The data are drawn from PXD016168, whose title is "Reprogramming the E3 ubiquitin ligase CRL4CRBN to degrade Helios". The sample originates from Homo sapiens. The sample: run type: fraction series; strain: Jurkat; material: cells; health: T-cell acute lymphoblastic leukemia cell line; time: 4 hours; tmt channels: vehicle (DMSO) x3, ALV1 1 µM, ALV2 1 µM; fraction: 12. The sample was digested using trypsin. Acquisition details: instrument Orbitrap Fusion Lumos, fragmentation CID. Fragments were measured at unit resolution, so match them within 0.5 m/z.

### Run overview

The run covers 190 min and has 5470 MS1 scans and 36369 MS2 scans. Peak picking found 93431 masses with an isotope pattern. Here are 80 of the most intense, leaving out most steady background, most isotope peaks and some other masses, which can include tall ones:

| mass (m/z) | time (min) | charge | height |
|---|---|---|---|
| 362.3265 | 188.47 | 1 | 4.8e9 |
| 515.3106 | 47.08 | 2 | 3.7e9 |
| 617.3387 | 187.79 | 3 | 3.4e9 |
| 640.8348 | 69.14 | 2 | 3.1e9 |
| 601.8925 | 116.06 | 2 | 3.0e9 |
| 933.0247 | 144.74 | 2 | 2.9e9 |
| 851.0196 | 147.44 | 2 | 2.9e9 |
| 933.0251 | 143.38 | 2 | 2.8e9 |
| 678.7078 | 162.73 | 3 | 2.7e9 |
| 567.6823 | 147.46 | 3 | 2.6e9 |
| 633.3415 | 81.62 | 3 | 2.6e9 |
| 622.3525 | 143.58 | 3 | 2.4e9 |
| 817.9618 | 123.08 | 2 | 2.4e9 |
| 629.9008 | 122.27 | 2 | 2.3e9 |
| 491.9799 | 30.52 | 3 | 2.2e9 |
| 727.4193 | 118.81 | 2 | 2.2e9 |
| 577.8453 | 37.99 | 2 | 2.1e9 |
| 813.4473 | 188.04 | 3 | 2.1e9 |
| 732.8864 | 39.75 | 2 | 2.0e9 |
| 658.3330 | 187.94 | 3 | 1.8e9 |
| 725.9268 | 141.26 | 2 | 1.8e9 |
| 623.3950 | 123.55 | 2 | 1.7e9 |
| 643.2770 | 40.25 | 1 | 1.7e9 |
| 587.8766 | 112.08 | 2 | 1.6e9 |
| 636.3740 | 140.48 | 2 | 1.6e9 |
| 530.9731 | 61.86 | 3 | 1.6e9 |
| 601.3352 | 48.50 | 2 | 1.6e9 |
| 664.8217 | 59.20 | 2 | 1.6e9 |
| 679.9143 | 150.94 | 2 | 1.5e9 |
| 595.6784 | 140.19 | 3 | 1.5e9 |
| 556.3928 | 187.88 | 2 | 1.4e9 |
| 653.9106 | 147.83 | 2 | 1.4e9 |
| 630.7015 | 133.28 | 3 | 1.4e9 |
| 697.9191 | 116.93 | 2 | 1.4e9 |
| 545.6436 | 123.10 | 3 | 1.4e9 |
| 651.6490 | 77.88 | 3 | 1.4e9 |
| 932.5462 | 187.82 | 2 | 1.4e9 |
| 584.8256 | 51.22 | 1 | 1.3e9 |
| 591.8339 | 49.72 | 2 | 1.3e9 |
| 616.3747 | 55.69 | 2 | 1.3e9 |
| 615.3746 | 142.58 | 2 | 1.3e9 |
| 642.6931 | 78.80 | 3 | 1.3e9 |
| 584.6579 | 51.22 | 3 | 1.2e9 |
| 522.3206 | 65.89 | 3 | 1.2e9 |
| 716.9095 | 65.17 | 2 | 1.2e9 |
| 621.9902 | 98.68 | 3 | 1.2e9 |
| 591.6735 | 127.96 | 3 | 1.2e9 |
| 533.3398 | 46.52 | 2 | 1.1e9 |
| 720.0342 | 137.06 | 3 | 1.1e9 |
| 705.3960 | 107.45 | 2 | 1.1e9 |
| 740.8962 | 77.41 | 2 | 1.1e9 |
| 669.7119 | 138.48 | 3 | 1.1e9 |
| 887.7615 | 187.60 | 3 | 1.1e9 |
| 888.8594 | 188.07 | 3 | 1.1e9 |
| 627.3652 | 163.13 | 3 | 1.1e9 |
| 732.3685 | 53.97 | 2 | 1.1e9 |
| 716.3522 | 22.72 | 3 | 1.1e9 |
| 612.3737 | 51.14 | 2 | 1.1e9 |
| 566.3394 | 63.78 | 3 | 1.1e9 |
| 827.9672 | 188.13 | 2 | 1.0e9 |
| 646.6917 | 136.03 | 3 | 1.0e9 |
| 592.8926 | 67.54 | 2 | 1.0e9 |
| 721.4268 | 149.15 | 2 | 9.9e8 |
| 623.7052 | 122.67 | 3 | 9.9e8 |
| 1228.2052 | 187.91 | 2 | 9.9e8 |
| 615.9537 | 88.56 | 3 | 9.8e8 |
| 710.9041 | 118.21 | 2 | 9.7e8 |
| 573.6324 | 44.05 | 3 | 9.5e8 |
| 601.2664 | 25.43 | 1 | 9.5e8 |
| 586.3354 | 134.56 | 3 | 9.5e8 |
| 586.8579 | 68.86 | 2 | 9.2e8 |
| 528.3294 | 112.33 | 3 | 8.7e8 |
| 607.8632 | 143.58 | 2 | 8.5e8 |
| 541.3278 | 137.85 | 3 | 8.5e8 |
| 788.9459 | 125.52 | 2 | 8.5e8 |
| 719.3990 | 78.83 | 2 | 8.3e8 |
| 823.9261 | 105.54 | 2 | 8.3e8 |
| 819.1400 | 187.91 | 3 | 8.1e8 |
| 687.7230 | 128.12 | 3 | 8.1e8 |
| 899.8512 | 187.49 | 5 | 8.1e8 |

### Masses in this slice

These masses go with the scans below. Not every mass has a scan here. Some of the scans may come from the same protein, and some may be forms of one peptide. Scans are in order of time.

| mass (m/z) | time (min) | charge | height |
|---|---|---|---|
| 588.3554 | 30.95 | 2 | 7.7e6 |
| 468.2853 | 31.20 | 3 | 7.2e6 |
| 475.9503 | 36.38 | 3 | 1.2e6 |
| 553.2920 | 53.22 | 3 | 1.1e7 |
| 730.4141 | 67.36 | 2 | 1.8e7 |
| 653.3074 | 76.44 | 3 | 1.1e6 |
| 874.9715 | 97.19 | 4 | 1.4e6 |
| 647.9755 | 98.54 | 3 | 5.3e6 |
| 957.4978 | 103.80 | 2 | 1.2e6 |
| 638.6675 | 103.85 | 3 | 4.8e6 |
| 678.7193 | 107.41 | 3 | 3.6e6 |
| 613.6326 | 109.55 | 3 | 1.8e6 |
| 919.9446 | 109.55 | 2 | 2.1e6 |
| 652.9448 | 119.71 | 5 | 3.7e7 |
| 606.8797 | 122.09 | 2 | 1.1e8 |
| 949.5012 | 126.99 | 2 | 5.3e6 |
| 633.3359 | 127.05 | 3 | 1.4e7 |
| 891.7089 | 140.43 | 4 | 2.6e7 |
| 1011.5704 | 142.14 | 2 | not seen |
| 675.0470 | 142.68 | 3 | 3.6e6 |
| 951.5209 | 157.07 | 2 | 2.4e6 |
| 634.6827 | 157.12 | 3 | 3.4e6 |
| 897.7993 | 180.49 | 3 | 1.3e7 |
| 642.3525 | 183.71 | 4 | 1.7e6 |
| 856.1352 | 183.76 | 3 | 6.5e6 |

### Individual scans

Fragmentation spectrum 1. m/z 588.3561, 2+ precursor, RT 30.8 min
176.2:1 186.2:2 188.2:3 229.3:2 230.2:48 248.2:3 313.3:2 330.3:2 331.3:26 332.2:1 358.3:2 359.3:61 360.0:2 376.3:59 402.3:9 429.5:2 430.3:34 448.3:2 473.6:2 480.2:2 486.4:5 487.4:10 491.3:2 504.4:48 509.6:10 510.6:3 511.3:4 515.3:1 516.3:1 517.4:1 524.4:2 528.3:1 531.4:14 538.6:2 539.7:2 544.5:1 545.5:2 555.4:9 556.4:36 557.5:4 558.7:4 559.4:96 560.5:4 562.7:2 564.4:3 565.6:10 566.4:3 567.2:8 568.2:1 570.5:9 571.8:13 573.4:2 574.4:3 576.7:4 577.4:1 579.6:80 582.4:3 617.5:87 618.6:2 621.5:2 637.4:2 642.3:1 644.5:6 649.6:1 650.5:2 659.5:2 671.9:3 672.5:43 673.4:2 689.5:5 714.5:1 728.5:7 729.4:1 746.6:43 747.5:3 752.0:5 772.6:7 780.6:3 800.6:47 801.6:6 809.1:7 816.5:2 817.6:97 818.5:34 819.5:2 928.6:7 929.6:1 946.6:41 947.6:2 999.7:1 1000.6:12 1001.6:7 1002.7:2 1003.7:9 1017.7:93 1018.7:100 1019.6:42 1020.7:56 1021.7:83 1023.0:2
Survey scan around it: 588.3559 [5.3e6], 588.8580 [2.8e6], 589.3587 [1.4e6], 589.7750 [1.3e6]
Best candidate: [TMT6plex]-EAELGAK[TMT6plex]
Conf.: 99%
Protein: Polyadenylate-binding protein 4 (PABPC4, Q13310)
Fragment matches: a1 = 331.3, y1-H2O = 358.3, b1 = 359.3, y1 = 376.3, a2 = 402.3, y2-H2O = 429.5, b2 = 430.3, y3-H2O = 486.4, y3-NH3 = 487.4, y3 = 504.4, a3 = 531.4, b3 = 559.4, b3 M+1 = 560.5, precursor-H2O 2+ = 579.6, y4 = 617.5, y4 M+1 = 618.6, a4 = 644.5, b4 = 672.5, b4 M+1 = 673.4, y5-H2O = 728.5, y5-H2O M+1 = 729.4, y5 = 746.6, y5 M+1 = 747.5, a6 = 772.6, b6 = 800.6, b6 M+1 = 801.6, y6 = 817.6, y6 M+1 = 818.5

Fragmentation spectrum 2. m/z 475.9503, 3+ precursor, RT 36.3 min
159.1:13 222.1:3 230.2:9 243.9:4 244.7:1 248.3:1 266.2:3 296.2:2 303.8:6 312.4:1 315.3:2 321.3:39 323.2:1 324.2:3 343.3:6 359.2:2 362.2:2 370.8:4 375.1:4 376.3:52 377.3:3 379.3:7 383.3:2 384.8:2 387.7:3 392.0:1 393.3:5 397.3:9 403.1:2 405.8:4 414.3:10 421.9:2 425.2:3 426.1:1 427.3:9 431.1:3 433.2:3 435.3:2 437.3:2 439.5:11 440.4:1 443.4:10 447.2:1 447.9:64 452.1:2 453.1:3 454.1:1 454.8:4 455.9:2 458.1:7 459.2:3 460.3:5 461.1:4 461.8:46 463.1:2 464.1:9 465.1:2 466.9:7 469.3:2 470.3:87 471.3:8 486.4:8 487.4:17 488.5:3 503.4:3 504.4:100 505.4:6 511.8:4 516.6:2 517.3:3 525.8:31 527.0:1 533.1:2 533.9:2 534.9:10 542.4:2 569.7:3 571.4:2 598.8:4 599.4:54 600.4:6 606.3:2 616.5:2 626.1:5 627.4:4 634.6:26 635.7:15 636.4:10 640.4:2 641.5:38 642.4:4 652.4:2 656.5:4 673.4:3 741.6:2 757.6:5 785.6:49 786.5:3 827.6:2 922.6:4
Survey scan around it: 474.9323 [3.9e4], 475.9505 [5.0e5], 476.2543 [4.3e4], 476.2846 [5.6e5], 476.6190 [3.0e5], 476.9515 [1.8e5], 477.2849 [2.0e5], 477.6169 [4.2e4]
Best candidate: [TMT6plex]-IQQWHQK[TMT6plex]
Conf.: 98%
Protein: Carboxylesterase 3 (CES3, Q6UWW8)
Fragment matches: imm. W = 159.1, y3 2+ = 321.3, b1 = 343.3, y1 = 376.3, y1 M+1 = 377.3, b4 2+ = 393.3, y4 2+ = 414.3, a2 = 443.4, b5 2+ = 461.8, precursor-H2O 3+ = 470.3, y2-H2O = 486.4, y2-NH3 = 487.4, y2-NH3 M+1 = 488.5, y2 = 504.4, y2 M+1 = 505.4, b6 2+ = 525.8, a3 = 571.4, b3 = 599.4, b3 M+1 = 600.4, y3 = 641.5, y3 M+1 = 642.4, b4 = 785.6, b4 M+1 = 786.5, y4 = 827.6, b5 = 922.6

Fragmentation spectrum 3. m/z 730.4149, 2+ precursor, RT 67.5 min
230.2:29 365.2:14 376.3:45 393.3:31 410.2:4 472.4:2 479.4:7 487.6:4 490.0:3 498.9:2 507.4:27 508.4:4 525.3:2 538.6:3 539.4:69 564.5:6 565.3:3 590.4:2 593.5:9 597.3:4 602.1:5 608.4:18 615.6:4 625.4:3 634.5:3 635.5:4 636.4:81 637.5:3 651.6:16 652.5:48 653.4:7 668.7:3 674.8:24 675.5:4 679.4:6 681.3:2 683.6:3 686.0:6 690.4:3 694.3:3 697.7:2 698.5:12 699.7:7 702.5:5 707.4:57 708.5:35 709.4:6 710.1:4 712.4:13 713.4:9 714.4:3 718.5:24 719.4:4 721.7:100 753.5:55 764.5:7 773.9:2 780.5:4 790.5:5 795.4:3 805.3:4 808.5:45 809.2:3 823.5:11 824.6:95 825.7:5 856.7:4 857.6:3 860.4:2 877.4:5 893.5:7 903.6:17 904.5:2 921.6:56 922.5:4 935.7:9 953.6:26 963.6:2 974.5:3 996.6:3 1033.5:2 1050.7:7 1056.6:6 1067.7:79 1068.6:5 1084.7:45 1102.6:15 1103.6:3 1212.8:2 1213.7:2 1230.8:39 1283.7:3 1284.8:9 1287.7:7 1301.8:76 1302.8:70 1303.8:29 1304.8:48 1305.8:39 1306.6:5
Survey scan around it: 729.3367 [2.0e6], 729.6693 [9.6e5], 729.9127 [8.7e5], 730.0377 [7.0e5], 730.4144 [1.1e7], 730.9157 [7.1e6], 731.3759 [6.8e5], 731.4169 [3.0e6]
Best candidate: [TMT6plex]-YNEATLYK[TMT6plex]
Conf.: 99%
Protein: tRNA endonuclease ANKZF1 (ANKZF1, Q9H8Y5)
Fragment matches: a1 = 365.2, y1 = 376.3, b1 = 393.3, a2 = 479.4, b2 = 507.4, b2 M+1 = 508.4, y2 = 539.4, a3 = 608.4, y3-H2O = 634.5, y3-NH3 = 635.5, b3 = 636.4, b3 M+1 = 637.5, y3 = 652.5, y3 M+1 = 653.4, a4 = 679.4, b4-NH3 = 690.4, b4 = 707.4, precursor-H2O 2+ = 721.7, y4 = 753.5, a5 = 780.5, b5-H2O = 790.5, b5 = 808.5, y5 = 824.6, y5 M+1 = 825.7, b6-H2O = 903.6, b6 = 921.6, b6 M+1 = 922.5, y6-H2O = 935.7, y6 = 953.6, y7-NH3 = 1050.7, a7 = 1056.6, y7 = 1067.7, y7 M+1 = 1068.6, b7 = 1084.7

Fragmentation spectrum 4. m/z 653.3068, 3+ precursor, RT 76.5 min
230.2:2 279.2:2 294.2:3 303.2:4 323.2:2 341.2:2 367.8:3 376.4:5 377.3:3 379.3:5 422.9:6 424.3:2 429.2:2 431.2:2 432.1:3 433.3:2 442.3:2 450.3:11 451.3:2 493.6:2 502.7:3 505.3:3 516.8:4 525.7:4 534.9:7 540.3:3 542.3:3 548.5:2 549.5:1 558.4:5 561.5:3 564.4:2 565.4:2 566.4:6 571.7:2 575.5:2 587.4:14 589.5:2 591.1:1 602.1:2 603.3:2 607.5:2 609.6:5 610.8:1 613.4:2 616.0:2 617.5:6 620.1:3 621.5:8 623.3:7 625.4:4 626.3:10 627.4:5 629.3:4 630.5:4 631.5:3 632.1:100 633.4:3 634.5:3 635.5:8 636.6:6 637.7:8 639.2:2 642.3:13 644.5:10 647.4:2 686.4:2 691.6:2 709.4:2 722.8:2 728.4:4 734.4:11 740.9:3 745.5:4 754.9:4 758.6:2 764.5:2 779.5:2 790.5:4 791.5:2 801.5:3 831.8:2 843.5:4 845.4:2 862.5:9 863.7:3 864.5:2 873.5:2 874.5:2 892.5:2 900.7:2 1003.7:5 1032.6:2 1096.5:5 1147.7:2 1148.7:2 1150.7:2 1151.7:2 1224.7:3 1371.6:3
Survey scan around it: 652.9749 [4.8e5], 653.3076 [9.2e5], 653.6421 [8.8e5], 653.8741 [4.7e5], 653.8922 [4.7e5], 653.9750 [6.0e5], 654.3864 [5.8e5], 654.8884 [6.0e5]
Best candidate: [TMT6plex]-M[Oxidation]YSTDD[Dehydrated]GVQFHAFGR
Conf.: 85%
Alternative assignments: another sequence or form (15%)
Protein: 116 kDa U5 small nuclear ribonucleoprotein component (EFTUD2, Q15029)
Fragment matches: y5 2+ = 294.2, y3 = 379.3, y4 = 450.3, y4 M+1 = 451.3, b2 = 540.3, y10 2+ = 558.4, y5 = 587.4, y11 2+ = 616.0, b4 = 728.4, y6 = 734.4, b11 2+ = 754.9, b12 2+ = 790.5, b5 = 843.5, y7-NH3 = 845.4, y7 = 862.5, b8 = 1096.5, b9 = 1224.7, b10 = 1371.6

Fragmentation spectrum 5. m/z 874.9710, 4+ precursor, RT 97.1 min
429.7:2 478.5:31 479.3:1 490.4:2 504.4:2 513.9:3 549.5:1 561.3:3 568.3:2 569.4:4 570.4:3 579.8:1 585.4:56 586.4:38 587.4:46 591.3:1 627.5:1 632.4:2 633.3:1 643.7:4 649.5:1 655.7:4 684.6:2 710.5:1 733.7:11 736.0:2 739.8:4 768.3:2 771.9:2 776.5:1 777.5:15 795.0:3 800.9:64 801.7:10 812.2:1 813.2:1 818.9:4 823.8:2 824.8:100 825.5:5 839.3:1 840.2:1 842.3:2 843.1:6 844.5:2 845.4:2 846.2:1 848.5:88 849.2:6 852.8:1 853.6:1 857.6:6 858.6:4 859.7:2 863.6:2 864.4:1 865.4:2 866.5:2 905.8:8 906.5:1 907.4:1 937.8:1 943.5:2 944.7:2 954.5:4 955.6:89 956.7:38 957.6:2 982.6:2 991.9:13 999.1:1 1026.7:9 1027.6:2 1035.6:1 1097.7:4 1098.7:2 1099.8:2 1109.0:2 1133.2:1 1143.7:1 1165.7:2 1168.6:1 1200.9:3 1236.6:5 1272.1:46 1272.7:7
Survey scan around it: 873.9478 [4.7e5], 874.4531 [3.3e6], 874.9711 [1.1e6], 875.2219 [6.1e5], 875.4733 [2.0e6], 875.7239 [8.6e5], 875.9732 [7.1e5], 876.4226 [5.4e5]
Best candidate: [TMT6plex]-QAPQPAVHVQGQEPLTASM[Oxidation]LAAAPPQEQK[TMT6plex]
Conf.: 99%
Protein: Polyadenylate-binding protein 4 (PABPC4, Q13310)
Fragment matches: y6 2+ = 478.5, y7 2+ = 513.9, b13 2+ = 800.9, b15 2+ = 905.8, y6 = 955.6, y6 M+1 = 956.7, b17 2+ = 991.9, y7 = 1026.7, y7 M+1 = 1027.6, b21 2+ = 1200.9, b23 2+ = 1272.1

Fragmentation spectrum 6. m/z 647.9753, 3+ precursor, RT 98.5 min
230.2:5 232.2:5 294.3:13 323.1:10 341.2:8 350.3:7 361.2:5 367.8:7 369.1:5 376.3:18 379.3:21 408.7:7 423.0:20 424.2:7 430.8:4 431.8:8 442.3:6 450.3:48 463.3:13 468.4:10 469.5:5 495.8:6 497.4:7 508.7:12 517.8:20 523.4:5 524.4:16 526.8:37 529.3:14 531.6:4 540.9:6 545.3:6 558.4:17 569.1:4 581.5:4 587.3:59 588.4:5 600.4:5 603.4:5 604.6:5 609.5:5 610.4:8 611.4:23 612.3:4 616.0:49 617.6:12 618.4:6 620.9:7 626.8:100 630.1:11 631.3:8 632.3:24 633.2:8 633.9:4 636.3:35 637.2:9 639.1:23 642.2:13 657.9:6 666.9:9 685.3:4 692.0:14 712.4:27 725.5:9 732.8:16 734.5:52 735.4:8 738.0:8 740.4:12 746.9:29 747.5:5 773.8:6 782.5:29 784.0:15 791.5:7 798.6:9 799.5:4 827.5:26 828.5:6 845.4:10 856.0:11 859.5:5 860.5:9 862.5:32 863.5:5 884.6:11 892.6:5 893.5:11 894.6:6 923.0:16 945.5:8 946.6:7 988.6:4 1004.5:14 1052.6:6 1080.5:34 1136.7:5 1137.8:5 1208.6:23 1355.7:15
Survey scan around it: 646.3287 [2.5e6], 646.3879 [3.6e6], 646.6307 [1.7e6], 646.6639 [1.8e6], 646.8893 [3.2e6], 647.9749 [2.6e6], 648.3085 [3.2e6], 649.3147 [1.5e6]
Relative to scan 4, the neutral mass is about 15.99 Da lighter. The peaks in common include scan 4's y3, y4, y5, y5 2+, y6, y7, y10 2+ and y11 2+. Shifted by that mass: that scan's b2 to 524.4, b4 to 712.4, b5 to 827.5, b8 to 1080.5, b9 to 1208.6.
Best candidate: [TMT6plex]-MYSTDD[Dehydrated]GVQFHAFGR
Conf.: 85%
Alternative assignments: another sequence or form (15%)
Protein: 116 kDa U5 small nuclear ribonucleoprotein component (EFTUD2, Q15029)
Fragment matches: y2 = 232.2, y5 2+ = 294.3, y6 2+ = 367.8, y3 = 379.3, y7 2+ = 431.8, y4 = 450.3, b2 = 524.4, b8 2+ = 540.9, y10 2+ = 558.4, y5 = 587.3, y5 M+1 = 588.4, b3 = 611.4, b3 M+1 = 612.3, y11 2+ = 616.0, precursor-H2O 3+ = 642.2, b4 = 712.4, y6 = 734.5, y6 M+1 = 735.4, b11 2+ = 746.9, b12 2+ or y14-H2O 2+ = 782.5, y14 2+ = 791.5, b5 = 827.5, b5 M+1 = 828.5, y7-NH3 = 845.4, b13 2+ = 856.0, y7 = 862.5, y7 M+1 = 863.5, b14 2+ = 884.6, b8 = 1080.5, b9 = 1208.6, b10 = 1355.7

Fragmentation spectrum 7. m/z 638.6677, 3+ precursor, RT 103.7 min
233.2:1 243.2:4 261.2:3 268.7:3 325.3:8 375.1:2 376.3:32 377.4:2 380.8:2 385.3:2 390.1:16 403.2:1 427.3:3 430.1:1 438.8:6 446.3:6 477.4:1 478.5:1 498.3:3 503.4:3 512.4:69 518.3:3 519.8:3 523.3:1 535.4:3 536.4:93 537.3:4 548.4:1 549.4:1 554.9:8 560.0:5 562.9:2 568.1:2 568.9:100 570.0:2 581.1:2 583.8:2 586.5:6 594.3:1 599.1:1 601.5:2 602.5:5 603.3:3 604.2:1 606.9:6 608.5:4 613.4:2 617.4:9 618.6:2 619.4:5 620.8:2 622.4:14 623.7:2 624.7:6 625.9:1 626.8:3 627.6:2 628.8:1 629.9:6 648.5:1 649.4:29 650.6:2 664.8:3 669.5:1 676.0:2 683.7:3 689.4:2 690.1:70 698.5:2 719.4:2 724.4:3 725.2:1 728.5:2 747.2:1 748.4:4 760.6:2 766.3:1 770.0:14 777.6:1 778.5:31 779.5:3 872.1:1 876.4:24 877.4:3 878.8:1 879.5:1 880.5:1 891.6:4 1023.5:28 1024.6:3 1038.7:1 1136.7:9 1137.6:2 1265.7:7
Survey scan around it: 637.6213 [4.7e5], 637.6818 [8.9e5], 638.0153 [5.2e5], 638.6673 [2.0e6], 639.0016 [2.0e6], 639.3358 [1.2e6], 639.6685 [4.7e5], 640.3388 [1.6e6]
Best candidate: [TMT6plex]-M[Oxidation]NQEQFIELC[Carbamidomethyl]K[TMT6plex]
Conf.: 99%
Protein: TBC1 domain family member 9B (TBC1D9B, Q66K14)
Fragment matches: y2 2+ = 268.7, y3 2+ = 325.3, y1 = 376.3, y4 2+ = 390.1, b5 2+ = 438.8, y5 2+ = 446.3, b6 2+ = 512.4, y6 2+ = 519.8, y2 = 536.4, y2 M+1 = 537.3, b7 2+ = 568.9, b3 = 619.4, y3 = 649.4, y3 M+1 = 650.6, b9 2+ = 690.1, b4 = 748.4, y4 = 778.5, y4 M+1 = 779.5, b5 = 876.4, b5 M+1 = 877.4, y5 = 891.6, b6 = 1023.5, b6 M+1 = 1024.6, y6 = 1038.7, b7 = 1136.7, b7 M+1 = 1137.6, b8 = 1265.7

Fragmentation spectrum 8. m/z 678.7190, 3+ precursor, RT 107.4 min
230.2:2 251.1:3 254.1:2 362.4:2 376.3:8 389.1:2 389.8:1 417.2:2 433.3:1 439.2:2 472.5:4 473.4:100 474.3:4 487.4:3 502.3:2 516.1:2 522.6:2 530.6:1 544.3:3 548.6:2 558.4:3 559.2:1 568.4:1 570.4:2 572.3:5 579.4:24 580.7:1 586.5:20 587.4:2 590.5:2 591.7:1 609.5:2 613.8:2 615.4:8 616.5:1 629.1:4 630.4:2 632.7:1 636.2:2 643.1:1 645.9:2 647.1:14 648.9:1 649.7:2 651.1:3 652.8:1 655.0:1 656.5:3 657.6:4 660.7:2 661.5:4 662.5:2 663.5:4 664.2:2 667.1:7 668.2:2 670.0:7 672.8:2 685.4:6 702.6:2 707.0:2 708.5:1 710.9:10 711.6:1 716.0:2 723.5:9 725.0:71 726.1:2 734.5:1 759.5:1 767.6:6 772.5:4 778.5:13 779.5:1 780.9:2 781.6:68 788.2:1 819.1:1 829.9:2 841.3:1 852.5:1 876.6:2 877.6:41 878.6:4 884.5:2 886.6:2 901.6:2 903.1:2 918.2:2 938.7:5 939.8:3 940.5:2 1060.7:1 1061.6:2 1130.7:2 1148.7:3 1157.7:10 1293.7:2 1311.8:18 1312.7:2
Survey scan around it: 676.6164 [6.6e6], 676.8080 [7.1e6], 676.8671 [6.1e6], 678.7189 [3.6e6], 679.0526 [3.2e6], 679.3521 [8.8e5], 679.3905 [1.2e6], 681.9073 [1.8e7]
Best candidate: [TMT6plex]-GTNIYVPSSYHLPK[TMT6plex]
Conf.: 99%
Protein: SMC5-SMC6 complex localization factor protein 2 (SLF2, Q8IX21)
Fragment matches: y4 2+ = 362.4, y1 = 376.3, y2 = 473.4, y6 2+ = 487.4, b3 = 502.3, y8-H2O 2+ = 570.4, y8 2+ = 579.4, y3 = 586.5, y3 M+1 = 587.4, b4 = 615.4, b4 M+1 = 616.5, y9 2+ = 629.1, b10 2+ = 656.5, y10 2+ = 710.9, b11-H2O 2+ = 716.0, y4 = 723.5, b11 2+ = 725.0, b12-H2O 2+ = 772.5, b5 = 778.5, b5 M+1 = 779.5, b12 2+ = 781.6, b13 2+ = 829.9, b6 = 877.6, b6 M+1 = 878.6, b8 = 1061.6, b9 = 1148.7, y8 = 1157.7, b10-H2O = 1293.7, b10 = 1311.8, b10 M+1 = 1312.7

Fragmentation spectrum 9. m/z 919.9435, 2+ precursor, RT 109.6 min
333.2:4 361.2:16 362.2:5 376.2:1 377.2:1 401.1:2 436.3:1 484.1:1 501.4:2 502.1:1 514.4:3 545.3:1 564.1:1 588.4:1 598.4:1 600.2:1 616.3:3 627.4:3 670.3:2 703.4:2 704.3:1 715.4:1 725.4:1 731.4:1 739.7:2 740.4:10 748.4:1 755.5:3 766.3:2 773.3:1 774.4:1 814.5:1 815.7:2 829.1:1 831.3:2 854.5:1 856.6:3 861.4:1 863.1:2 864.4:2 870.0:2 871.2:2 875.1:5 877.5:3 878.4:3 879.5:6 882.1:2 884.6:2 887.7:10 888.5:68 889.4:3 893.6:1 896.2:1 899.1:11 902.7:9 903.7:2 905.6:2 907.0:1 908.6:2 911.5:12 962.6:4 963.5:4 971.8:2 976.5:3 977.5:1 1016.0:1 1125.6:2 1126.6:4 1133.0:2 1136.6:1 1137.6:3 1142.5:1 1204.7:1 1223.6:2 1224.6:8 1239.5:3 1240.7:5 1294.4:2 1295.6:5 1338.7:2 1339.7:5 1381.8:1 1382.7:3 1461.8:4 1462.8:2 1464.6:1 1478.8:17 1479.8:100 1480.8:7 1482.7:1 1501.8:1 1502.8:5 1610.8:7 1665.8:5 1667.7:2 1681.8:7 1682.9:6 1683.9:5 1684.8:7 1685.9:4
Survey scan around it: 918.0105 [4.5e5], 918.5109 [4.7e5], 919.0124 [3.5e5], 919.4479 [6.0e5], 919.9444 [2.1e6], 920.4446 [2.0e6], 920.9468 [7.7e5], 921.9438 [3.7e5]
Best candidate: [TMT6plex]-MPSASC[Carbamidomethyl]VYNVYYR
Conf.: 90%
Protein: Sortilin-related receptor (SORL1, Q92673)
Fragment matches: a1 = 333.2, b1 = 361.2, b1 M+1 = 362.2, y3 = 501.4, b4 = 616.3, y6 = 877.5, b7 = 962.6, y7 = 976.5, y7 M+1 = 977.5, b8 = 1125.6, y9 = 1223.6, b9 = 1239.5, b10 = 1338.7, y12 = 1478.8

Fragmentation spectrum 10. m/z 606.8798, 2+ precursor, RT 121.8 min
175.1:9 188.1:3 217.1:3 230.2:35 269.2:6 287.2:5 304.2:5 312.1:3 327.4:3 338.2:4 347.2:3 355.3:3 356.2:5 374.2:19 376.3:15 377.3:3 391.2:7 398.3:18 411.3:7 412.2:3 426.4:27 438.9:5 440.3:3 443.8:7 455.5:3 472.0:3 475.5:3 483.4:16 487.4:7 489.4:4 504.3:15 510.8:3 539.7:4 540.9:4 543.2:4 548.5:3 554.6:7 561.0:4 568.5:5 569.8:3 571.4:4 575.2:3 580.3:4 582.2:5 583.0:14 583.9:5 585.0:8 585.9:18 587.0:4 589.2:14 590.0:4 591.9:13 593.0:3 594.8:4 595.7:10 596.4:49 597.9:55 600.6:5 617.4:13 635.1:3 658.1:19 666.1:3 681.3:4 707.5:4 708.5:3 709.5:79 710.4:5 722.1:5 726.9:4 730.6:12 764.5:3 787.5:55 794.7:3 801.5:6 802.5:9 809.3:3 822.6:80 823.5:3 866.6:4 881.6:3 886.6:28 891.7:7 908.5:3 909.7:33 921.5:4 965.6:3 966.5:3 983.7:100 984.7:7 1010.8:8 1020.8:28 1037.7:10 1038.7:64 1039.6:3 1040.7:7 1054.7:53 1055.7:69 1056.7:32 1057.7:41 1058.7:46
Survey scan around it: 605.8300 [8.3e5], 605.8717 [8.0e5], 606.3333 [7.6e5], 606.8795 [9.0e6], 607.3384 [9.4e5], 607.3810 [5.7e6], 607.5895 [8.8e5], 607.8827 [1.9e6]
Best candidate: [TMT6plex]-PVGLLLSER
Conf.: 99%
Protein: BRCA2 and CDKN1A-interacting protein (BCCIP, Q9P287)
Fragment matches: y1 = 175.1, y2-NH3 = 287.2, y2 = 304.2, b1 = 327.4, y3-NH3 = 374.2, y3 = 391.2, a2 = 398.3, b2 = 426.4, b3 = 483.4, y4 = 504.3, a4 = 568.5, b4 = 596.4, precursor-H2O 2+ = 597.9, y5 = 617.4, b5 = 709.5, b5 M+1 = 710.4, y6 = 730.6, y7 = 787.5, b6 = 822.6, b6 M+1 = 823.5, a7 = 881.6, y8 = 886.6, b7-H2O = 891.7, b7 = 909.7, b8-H2O = 1020.8, b8 = 1038.7, b8 M+1 = 1039.6

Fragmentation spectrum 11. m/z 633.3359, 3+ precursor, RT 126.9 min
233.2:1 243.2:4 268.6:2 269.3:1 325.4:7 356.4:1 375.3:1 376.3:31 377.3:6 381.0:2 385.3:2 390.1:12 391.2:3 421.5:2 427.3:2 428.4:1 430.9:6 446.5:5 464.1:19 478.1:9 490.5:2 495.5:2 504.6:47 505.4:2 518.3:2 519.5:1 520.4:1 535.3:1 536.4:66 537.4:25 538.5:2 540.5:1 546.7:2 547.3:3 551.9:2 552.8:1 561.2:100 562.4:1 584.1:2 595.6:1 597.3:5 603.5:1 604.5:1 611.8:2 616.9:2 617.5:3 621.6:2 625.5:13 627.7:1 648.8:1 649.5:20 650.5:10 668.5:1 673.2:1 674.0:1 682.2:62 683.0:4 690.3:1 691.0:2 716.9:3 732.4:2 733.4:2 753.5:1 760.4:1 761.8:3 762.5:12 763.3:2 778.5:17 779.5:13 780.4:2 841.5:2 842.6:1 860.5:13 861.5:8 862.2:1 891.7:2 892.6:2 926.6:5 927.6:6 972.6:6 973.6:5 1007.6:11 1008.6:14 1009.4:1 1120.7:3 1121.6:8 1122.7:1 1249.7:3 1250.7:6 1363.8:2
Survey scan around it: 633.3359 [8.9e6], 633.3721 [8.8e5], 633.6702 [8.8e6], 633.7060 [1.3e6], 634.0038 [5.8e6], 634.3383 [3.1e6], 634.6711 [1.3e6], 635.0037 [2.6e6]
Against scan 7, the neutral mass is about 16.00 Da lighter. Recurring here: that scan's y1, y2, y3, y3 2+, y4, y4 2+ and y5 2+. Moved by the same mass, divided by the ion's charge: scan 7's b5 to 860.5, b5 2+ to 430.9, b6 to 1007.6, b6 2+ to 504.6, b7 to 1120.7.
Best candidate: [TMT6plex]-MNQEQFIELC[Carbamidomethyl]K[TMT6plex]
Conf.: 99%
Protein: TBC1 domain family member 9B (TBC1D9B, Q66K14)
Fragment matches: y3 2+ = 325.4, y1 = 376.3, y1 M+1 = 377.3, y4 2+ = 390.1, b5 2+ = 430.9, y5 2+ = 446.5, b6 2+ = 504.6, y2 = 536.4, y2 M+1 = 537.4, b7 2+ = 561.2, b8 2+ = 625.5, y3 = 649.5, y3 M+1 = 650.5, b9 2+ = 682.2, b10 2+ = 761.8, y4 = 778.5, b5 = 860.5, b5 M+1 = 861.5, b6 = 1007.6, b7 = 1120.7, b8 = 1249.7

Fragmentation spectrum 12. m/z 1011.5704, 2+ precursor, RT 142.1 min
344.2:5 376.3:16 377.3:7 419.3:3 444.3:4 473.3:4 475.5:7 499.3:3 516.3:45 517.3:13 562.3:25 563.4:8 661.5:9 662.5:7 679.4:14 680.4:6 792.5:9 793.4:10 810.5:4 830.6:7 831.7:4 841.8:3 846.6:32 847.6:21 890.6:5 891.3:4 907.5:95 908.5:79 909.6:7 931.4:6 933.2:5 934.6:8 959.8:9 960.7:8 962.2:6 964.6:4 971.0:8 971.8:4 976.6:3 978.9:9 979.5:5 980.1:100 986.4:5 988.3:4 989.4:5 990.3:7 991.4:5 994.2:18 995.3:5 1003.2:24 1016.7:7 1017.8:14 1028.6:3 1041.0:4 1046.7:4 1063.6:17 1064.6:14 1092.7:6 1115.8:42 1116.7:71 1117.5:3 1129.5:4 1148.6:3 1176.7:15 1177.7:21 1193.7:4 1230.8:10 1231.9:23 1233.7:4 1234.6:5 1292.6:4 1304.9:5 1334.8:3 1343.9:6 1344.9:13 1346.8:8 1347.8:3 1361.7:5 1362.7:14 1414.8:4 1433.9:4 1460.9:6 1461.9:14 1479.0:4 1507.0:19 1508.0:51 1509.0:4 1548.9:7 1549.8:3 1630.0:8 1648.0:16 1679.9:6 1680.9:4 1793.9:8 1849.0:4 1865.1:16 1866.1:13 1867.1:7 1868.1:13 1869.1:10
Best candidate: [TMT6plex]-NGDYLDVGIGQVSVK[TMT6plex]
Conf.: 99%
Protein: Triacylglycerol hydrolase DDHD2 (DDHD2, O94830)
Fragment matches: b1 = 344.2, y1 = 376.3, y2 = 475.5, b3-NH3 = 499.3, b3 = 516.3, b3 M+1 = 517.3, y3 = 562.3, y3 M+1 = 563.4, y4 = 661.5, b4 = 679.4, b4 M+1 = 680.4, b5 = 792.5, y6 = 846.6, y6 M+1 = 847.6, b6-NH3 = 890.6, b6 = 907.5, y7 = 959.8, y8 = 1016.7, b8-NH3 = 1046.7, b8 = 1063.6, b8 M+1 = 1064.6, y9 = 1115.8, a9 = 1148.6, b9 = 1176.7, y10 = 1230.8, b10 = 1233.7, y11 = 1343.9, b11 = 1361.7, b12 = 1460.9, y12 = 1507.0, b14-NH3 = 1630.0

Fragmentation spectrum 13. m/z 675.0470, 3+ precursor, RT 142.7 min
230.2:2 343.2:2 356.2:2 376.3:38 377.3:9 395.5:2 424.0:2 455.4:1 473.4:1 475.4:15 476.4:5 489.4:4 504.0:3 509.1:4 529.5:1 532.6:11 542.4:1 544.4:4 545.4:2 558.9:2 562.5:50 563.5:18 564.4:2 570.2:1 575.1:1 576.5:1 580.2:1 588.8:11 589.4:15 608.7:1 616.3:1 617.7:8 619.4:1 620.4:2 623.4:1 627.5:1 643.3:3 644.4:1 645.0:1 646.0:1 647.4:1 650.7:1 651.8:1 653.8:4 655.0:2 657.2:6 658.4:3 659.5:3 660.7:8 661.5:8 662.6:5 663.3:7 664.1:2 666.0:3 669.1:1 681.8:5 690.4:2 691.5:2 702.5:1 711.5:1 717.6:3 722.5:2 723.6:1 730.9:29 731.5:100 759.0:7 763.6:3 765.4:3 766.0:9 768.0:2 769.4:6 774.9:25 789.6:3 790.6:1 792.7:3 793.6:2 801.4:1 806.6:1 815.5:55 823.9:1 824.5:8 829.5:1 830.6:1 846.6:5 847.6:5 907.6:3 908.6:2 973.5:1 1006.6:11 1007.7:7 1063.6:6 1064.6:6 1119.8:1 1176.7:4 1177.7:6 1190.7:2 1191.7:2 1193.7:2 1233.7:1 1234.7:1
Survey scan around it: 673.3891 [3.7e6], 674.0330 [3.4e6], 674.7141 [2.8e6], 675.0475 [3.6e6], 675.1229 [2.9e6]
Relative to scan 12, the neutral mass is about 0.99 Da heavier. Recurring here: that scan's y1, y2, y3, y4 and y6.
Best candidate: [TMT6plex]-N[Deamidated]GDYLDVGIGQVSVK[TMT6plex]
Conf.: 80%
Alternative assignments: another sequence or form (20%)
Protein: Triacylglycerol hydrolase DDHD2 (DDHD2, O94830), if the peptide is right
Fragment matches: y1 = 376.3, y1 M+1 = 377.3, y2 = 475.4, y2 M+1 = 476.4, a3 = 489.4, y8 2+ = 509.1, b8 2+ = 532.6, y3-H2O = 544.4, y3-H2O M+1 = 545.4, y3 = 562.5, y3 M+1 = 563.5, b9 2+ = 589.4, b10 2+ = 617.7, y4 = 661.5, y4 M+1 = 662.6, b4-NH3 = 663.3, b12-H2O 2+ = 722.5, b12 2+ = 731.5, b13-H2O 2+ = 766.0, b13 2+ = 774.9, y5 = 789.6, y5 M+1 = 790.6, b14-H2O 2+ = 815.5, b14 2+ = 824.5, y6 = 846.6, b9 = 1177.7

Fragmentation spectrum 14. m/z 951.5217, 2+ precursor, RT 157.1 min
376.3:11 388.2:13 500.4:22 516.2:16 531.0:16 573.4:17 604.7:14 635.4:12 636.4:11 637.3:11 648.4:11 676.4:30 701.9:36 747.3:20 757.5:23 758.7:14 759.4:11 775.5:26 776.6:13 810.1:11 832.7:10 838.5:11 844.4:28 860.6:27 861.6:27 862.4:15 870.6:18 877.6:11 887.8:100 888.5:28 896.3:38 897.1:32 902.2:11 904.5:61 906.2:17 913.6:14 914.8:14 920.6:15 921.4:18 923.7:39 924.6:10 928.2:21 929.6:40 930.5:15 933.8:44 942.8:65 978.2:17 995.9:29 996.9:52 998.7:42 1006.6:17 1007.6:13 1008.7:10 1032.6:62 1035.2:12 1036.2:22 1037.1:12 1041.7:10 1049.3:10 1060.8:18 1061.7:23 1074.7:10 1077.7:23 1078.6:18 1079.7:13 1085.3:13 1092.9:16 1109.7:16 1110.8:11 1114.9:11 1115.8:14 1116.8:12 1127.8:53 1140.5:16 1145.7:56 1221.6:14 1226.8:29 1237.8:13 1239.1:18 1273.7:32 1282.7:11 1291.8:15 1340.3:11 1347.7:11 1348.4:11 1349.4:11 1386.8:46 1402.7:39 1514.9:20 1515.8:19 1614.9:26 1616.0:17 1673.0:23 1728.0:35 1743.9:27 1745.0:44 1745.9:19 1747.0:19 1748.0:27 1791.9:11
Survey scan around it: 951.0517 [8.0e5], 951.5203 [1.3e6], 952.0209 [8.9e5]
Best candidate: [TMT6plex]-GTQC[Carbamidomethyl]VEQIQELVLR
Conf.: 99%
Protein: BRCA2 and CDKN1A-interacting protein (BCCIP, Q9P287)
Fragment matches: b2 = 388.2, y4 = 500.4, b3 = 516.2, a4 = 648.4, b4 = 676.4, y6 = 757.5, b5 = 775.5, b5 M+1 = 776.6, y7 = 870.6, b6 = 904.5, precursor-H2O 2+ = 942.8, y8 = 998.7, b7 = 1032.6, y9-H2O = 1109.7, y9-H2O M+1 = 1110.8, y9 = 1127.8, b8 = 1145.7, y10 = 1226.8, b9 = 1273.7, y11 = 1386.8, b10 = 1402.7, y12 = 1514.9, b12 = 1614.9, y13 = 1616.0, b13 = 1728.0

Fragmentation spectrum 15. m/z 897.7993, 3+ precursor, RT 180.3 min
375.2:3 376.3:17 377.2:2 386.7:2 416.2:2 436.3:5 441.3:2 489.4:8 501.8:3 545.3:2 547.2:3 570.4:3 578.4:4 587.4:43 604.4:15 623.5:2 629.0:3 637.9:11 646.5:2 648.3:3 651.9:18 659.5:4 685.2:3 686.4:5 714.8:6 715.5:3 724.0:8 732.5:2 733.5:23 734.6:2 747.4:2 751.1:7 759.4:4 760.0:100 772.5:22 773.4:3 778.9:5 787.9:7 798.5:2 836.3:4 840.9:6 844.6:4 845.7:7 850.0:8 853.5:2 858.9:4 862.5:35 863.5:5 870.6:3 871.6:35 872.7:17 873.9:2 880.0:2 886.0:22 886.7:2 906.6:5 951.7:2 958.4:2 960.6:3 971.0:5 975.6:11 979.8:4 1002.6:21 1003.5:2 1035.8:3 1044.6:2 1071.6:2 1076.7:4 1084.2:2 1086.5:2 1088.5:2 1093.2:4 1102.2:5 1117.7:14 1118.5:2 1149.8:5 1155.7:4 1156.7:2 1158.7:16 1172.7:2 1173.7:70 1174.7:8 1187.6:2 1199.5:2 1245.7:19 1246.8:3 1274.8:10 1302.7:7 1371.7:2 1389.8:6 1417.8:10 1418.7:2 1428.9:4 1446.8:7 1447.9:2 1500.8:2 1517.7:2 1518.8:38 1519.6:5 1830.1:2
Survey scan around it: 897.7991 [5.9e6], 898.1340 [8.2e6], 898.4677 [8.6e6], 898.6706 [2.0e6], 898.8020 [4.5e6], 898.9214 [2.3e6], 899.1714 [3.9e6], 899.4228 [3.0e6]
Best candidate: [TMT6plex]-DSLNIVMDQGDTPTLEEDLK[TMT6plex]
Conf.: 99%
Protein: Triacylglycerol hydrolase DDHD2 (DDHD2, O94830)
Fragment matches: y1 = 376.3, y1 M+1 = 377.2, y2 = 489.4, b3 = 545.3, y8 2+ or y3-NH3 = 587.4, y3 = 604.4, y9 2+ = 637.9, b10 2+ = 651.9, b4 = 659.5, y10-H2O 2+ = 686.4, y11 2+ = 724.0, y4 = 733.5, y4 M+1 = 734.6, b12 2+ = 760.0, b5 = 772.5, b5 M+1 = 773.4, y12-H2O 2+ = 778.9, y12 2+ = 787.9, y5-H2O = 844.6, b14-H2O 2+ = 850.0, b14 2+ = 858.9, y5 = 862.5, y5 M+1 = 863.5, b6 = 871.6, b6 M+1 = 872.7, b15-H2O 2+ = 906.6, y15 2+ = 960.6, b16-H2O 2+ = 971.0, y6 = 975.6, b7 = 1002.6, b7 M+1 = 1003.5, b17 2+ = 1044.6, y7 = 1076.7, b18-H2O 2+ = 1093.2, b18 2+ = 1102.2, b8 = 1117.7, b8 M+1 = 1118.5, b19-H2O 2+ = 1149.8, y8-H2O = 1155.7, y8-H2O M+1 = 1156.7, b19 2+ = 1158.7, y8 = 1173.7, y8 M+1 = 1174.7, b9 = 1245.7, b9 M+1 = 1246.8, y9 = 1274.8, b10 = 1302.7, y10 = 1389.8, b11 = 1417.8, b11 M+1 = 1418.7, y11 = 1446.8, y11 M+1 = 1447.9, b12 = 1518.8, b12 M+1 = 1519.6

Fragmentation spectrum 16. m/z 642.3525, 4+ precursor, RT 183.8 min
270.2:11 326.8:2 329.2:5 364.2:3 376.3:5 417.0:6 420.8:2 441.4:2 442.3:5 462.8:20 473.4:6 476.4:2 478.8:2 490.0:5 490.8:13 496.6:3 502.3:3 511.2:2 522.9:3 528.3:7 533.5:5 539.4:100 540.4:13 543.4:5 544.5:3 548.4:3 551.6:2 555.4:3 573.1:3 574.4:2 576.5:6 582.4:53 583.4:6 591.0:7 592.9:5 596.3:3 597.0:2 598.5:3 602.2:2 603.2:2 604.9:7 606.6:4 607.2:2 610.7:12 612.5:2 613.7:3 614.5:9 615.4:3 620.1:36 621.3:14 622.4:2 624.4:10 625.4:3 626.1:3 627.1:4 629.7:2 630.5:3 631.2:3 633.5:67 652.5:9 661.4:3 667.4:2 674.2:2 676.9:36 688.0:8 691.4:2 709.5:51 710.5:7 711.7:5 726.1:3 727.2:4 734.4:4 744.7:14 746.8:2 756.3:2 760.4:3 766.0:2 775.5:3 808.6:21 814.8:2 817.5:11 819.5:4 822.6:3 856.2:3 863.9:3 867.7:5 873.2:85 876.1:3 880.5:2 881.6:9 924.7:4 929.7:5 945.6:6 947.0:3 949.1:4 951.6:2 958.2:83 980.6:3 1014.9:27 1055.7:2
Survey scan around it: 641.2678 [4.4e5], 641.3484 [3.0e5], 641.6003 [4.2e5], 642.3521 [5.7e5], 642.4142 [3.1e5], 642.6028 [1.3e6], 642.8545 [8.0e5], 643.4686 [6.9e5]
Best candidate: [TMT6plex]-EALALC[Carbamidomethyl]TDRDLQEIGIPLGPR
Conf.: 99%
Protein: Triacylglycerol hydrolase DDHD2 (DDHD2, O94830)
Fragment matches: y5 2+ = 270.2, y3 = 329.2, y4 = 442.3, y5 = 539.4, b3 = 543.4, b4 = 614.5, b4 M+1 = 615.4, y6 = 652.5, y7 = 709.5, y7 M+1 = 710.5, b11 2+ = 744.7, b12 2+ = 808.6, y8 = 822.6, b13 2+ = 873.2, y9 = 951.6, b15 2+ = 958.2, b16 2+ = 1014.9

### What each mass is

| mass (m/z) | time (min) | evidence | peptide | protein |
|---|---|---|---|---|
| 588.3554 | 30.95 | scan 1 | [TMT6plex]-EAELGAK[TMT6plex] | PABPC4 |
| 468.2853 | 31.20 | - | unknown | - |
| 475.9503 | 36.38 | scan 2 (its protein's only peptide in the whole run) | [TMT6plex]-IQQWHQK[TMT6plex] | CES3 (rests on one peptide) |
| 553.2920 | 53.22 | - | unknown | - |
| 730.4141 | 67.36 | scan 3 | [TMT6plex]-YNEATLYK[TMT6plex] | ANKZF1 |
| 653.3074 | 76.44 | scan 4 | [TMT6plex]-M[Oxidation]YSTDD[Dehydrated]GVQFHAFGR | EFTUD2 |
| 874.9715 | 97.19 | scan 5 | [TMT6plex]-QAPQPAVHVQGQEPLTASM[Oxidation]LAAAPPQEQK[TMT6plex] | PABPC4 |
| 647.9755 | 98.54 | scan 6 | [TMT6plex]-MYSTDD[Dehydrated]GVQFHAFGR | EFTUD2 |
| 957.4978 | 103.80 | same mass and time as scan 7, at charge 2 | [TMT6plex]-M[Oxidation]NQEQFIELC[Carbamidomethyl]K[TMT6plex] | TBC1D9B |
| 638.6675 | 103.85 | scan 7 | [TMT6plex]-M[Oxidation]NQEQFIELC[Carbamidomethyl]K[TMT6plex] | TBC1D9B |
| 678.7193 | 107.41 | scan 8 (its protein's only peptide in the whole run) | [TMT6plex]-GTNIYVPSSYHLPK[TMT6plex] | SLF2 (rests on one peptide) |
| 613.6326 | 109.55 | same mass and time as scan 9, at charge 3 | [TMT6plex]-MPSASC[Carbamidomethyl]VYNVYYR | SORL1 |
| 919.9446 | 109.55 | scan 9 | [TMT6plex]-MPSASC[Carbamidomethyl]VYNVYYR | SORL1 |
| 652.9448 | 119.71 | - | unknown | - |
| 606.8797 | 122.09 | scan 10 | [TMT6plex]-PVGLLLSER | BCCIP |
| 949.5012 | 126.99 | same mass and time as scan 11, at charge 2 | [TMT6plex]-MNQEQFIELC[Carbamidomethyl]K[TMT6plex] | TBC1D9B |
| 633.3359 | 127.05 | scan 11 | [TMT6plex]-MNQEQFIELC[Carbamidomethyl]K[TMT6plex] | TBC1D9B |
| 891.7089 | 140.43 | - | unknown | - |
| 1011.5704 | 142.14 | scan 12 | [TMT6plex]-NGDYLDVGIGQVSVK[TMT6plex] | DDHD2 |
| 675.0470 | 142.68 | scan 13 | [TMT6plex]-N[Deamidated]GDYLDVGIGQVSVK[TMT6plex] (uncertain) | DDHD2, if the peptide is right |
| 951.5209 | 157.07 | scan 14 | [TMT6plex]-GTQC[Carbamidomethyl]VEQIQELVLR | BCCIP |
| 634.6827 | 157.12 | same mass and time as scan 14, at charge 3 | [TMT6plex]-GTQC[Carbamidomethyl]VEQIQELVLR | BCCIP |
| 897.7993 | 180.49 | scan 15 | [TMT6plex]-DSLNIVMDQGDTPTLEEDLK[TMT6plex] | DDHD2 |
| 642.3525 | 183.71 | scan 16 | [TMT6plex]-EALALC[Carbamidomethyl]TDRDLQEIGIPLGPR | DDHD2 |
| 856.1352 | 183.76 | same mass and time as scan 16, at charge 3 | [TMT6plex]-EALALC[Carbamidomethyl]TDRDLQEIGIPLGPR | DDHD2 |

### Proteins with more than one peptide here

- Scans 1 and 5: 2 peptides of Polyadenylate-binding protein 4 (PABPC4, Q13310). These scans cover residues 180-186 and 540-568 of its 644 residues.
- Scans 10 and 14: 2 peptides of BRCA2 and CDKN1A-interacting protein (BCCIP, Q9P287). These scans cover residues 138-151 and 175-183 of its 314 residues.
- Scans 12, 15 and 16: 3 peptides of Triacylglycerol hydrolase DDHD2 (DDHD2, O94830). These scans cover residues 376-395, 414-434 and 477-491 of its 711 residues. Scan 13 may belong here too.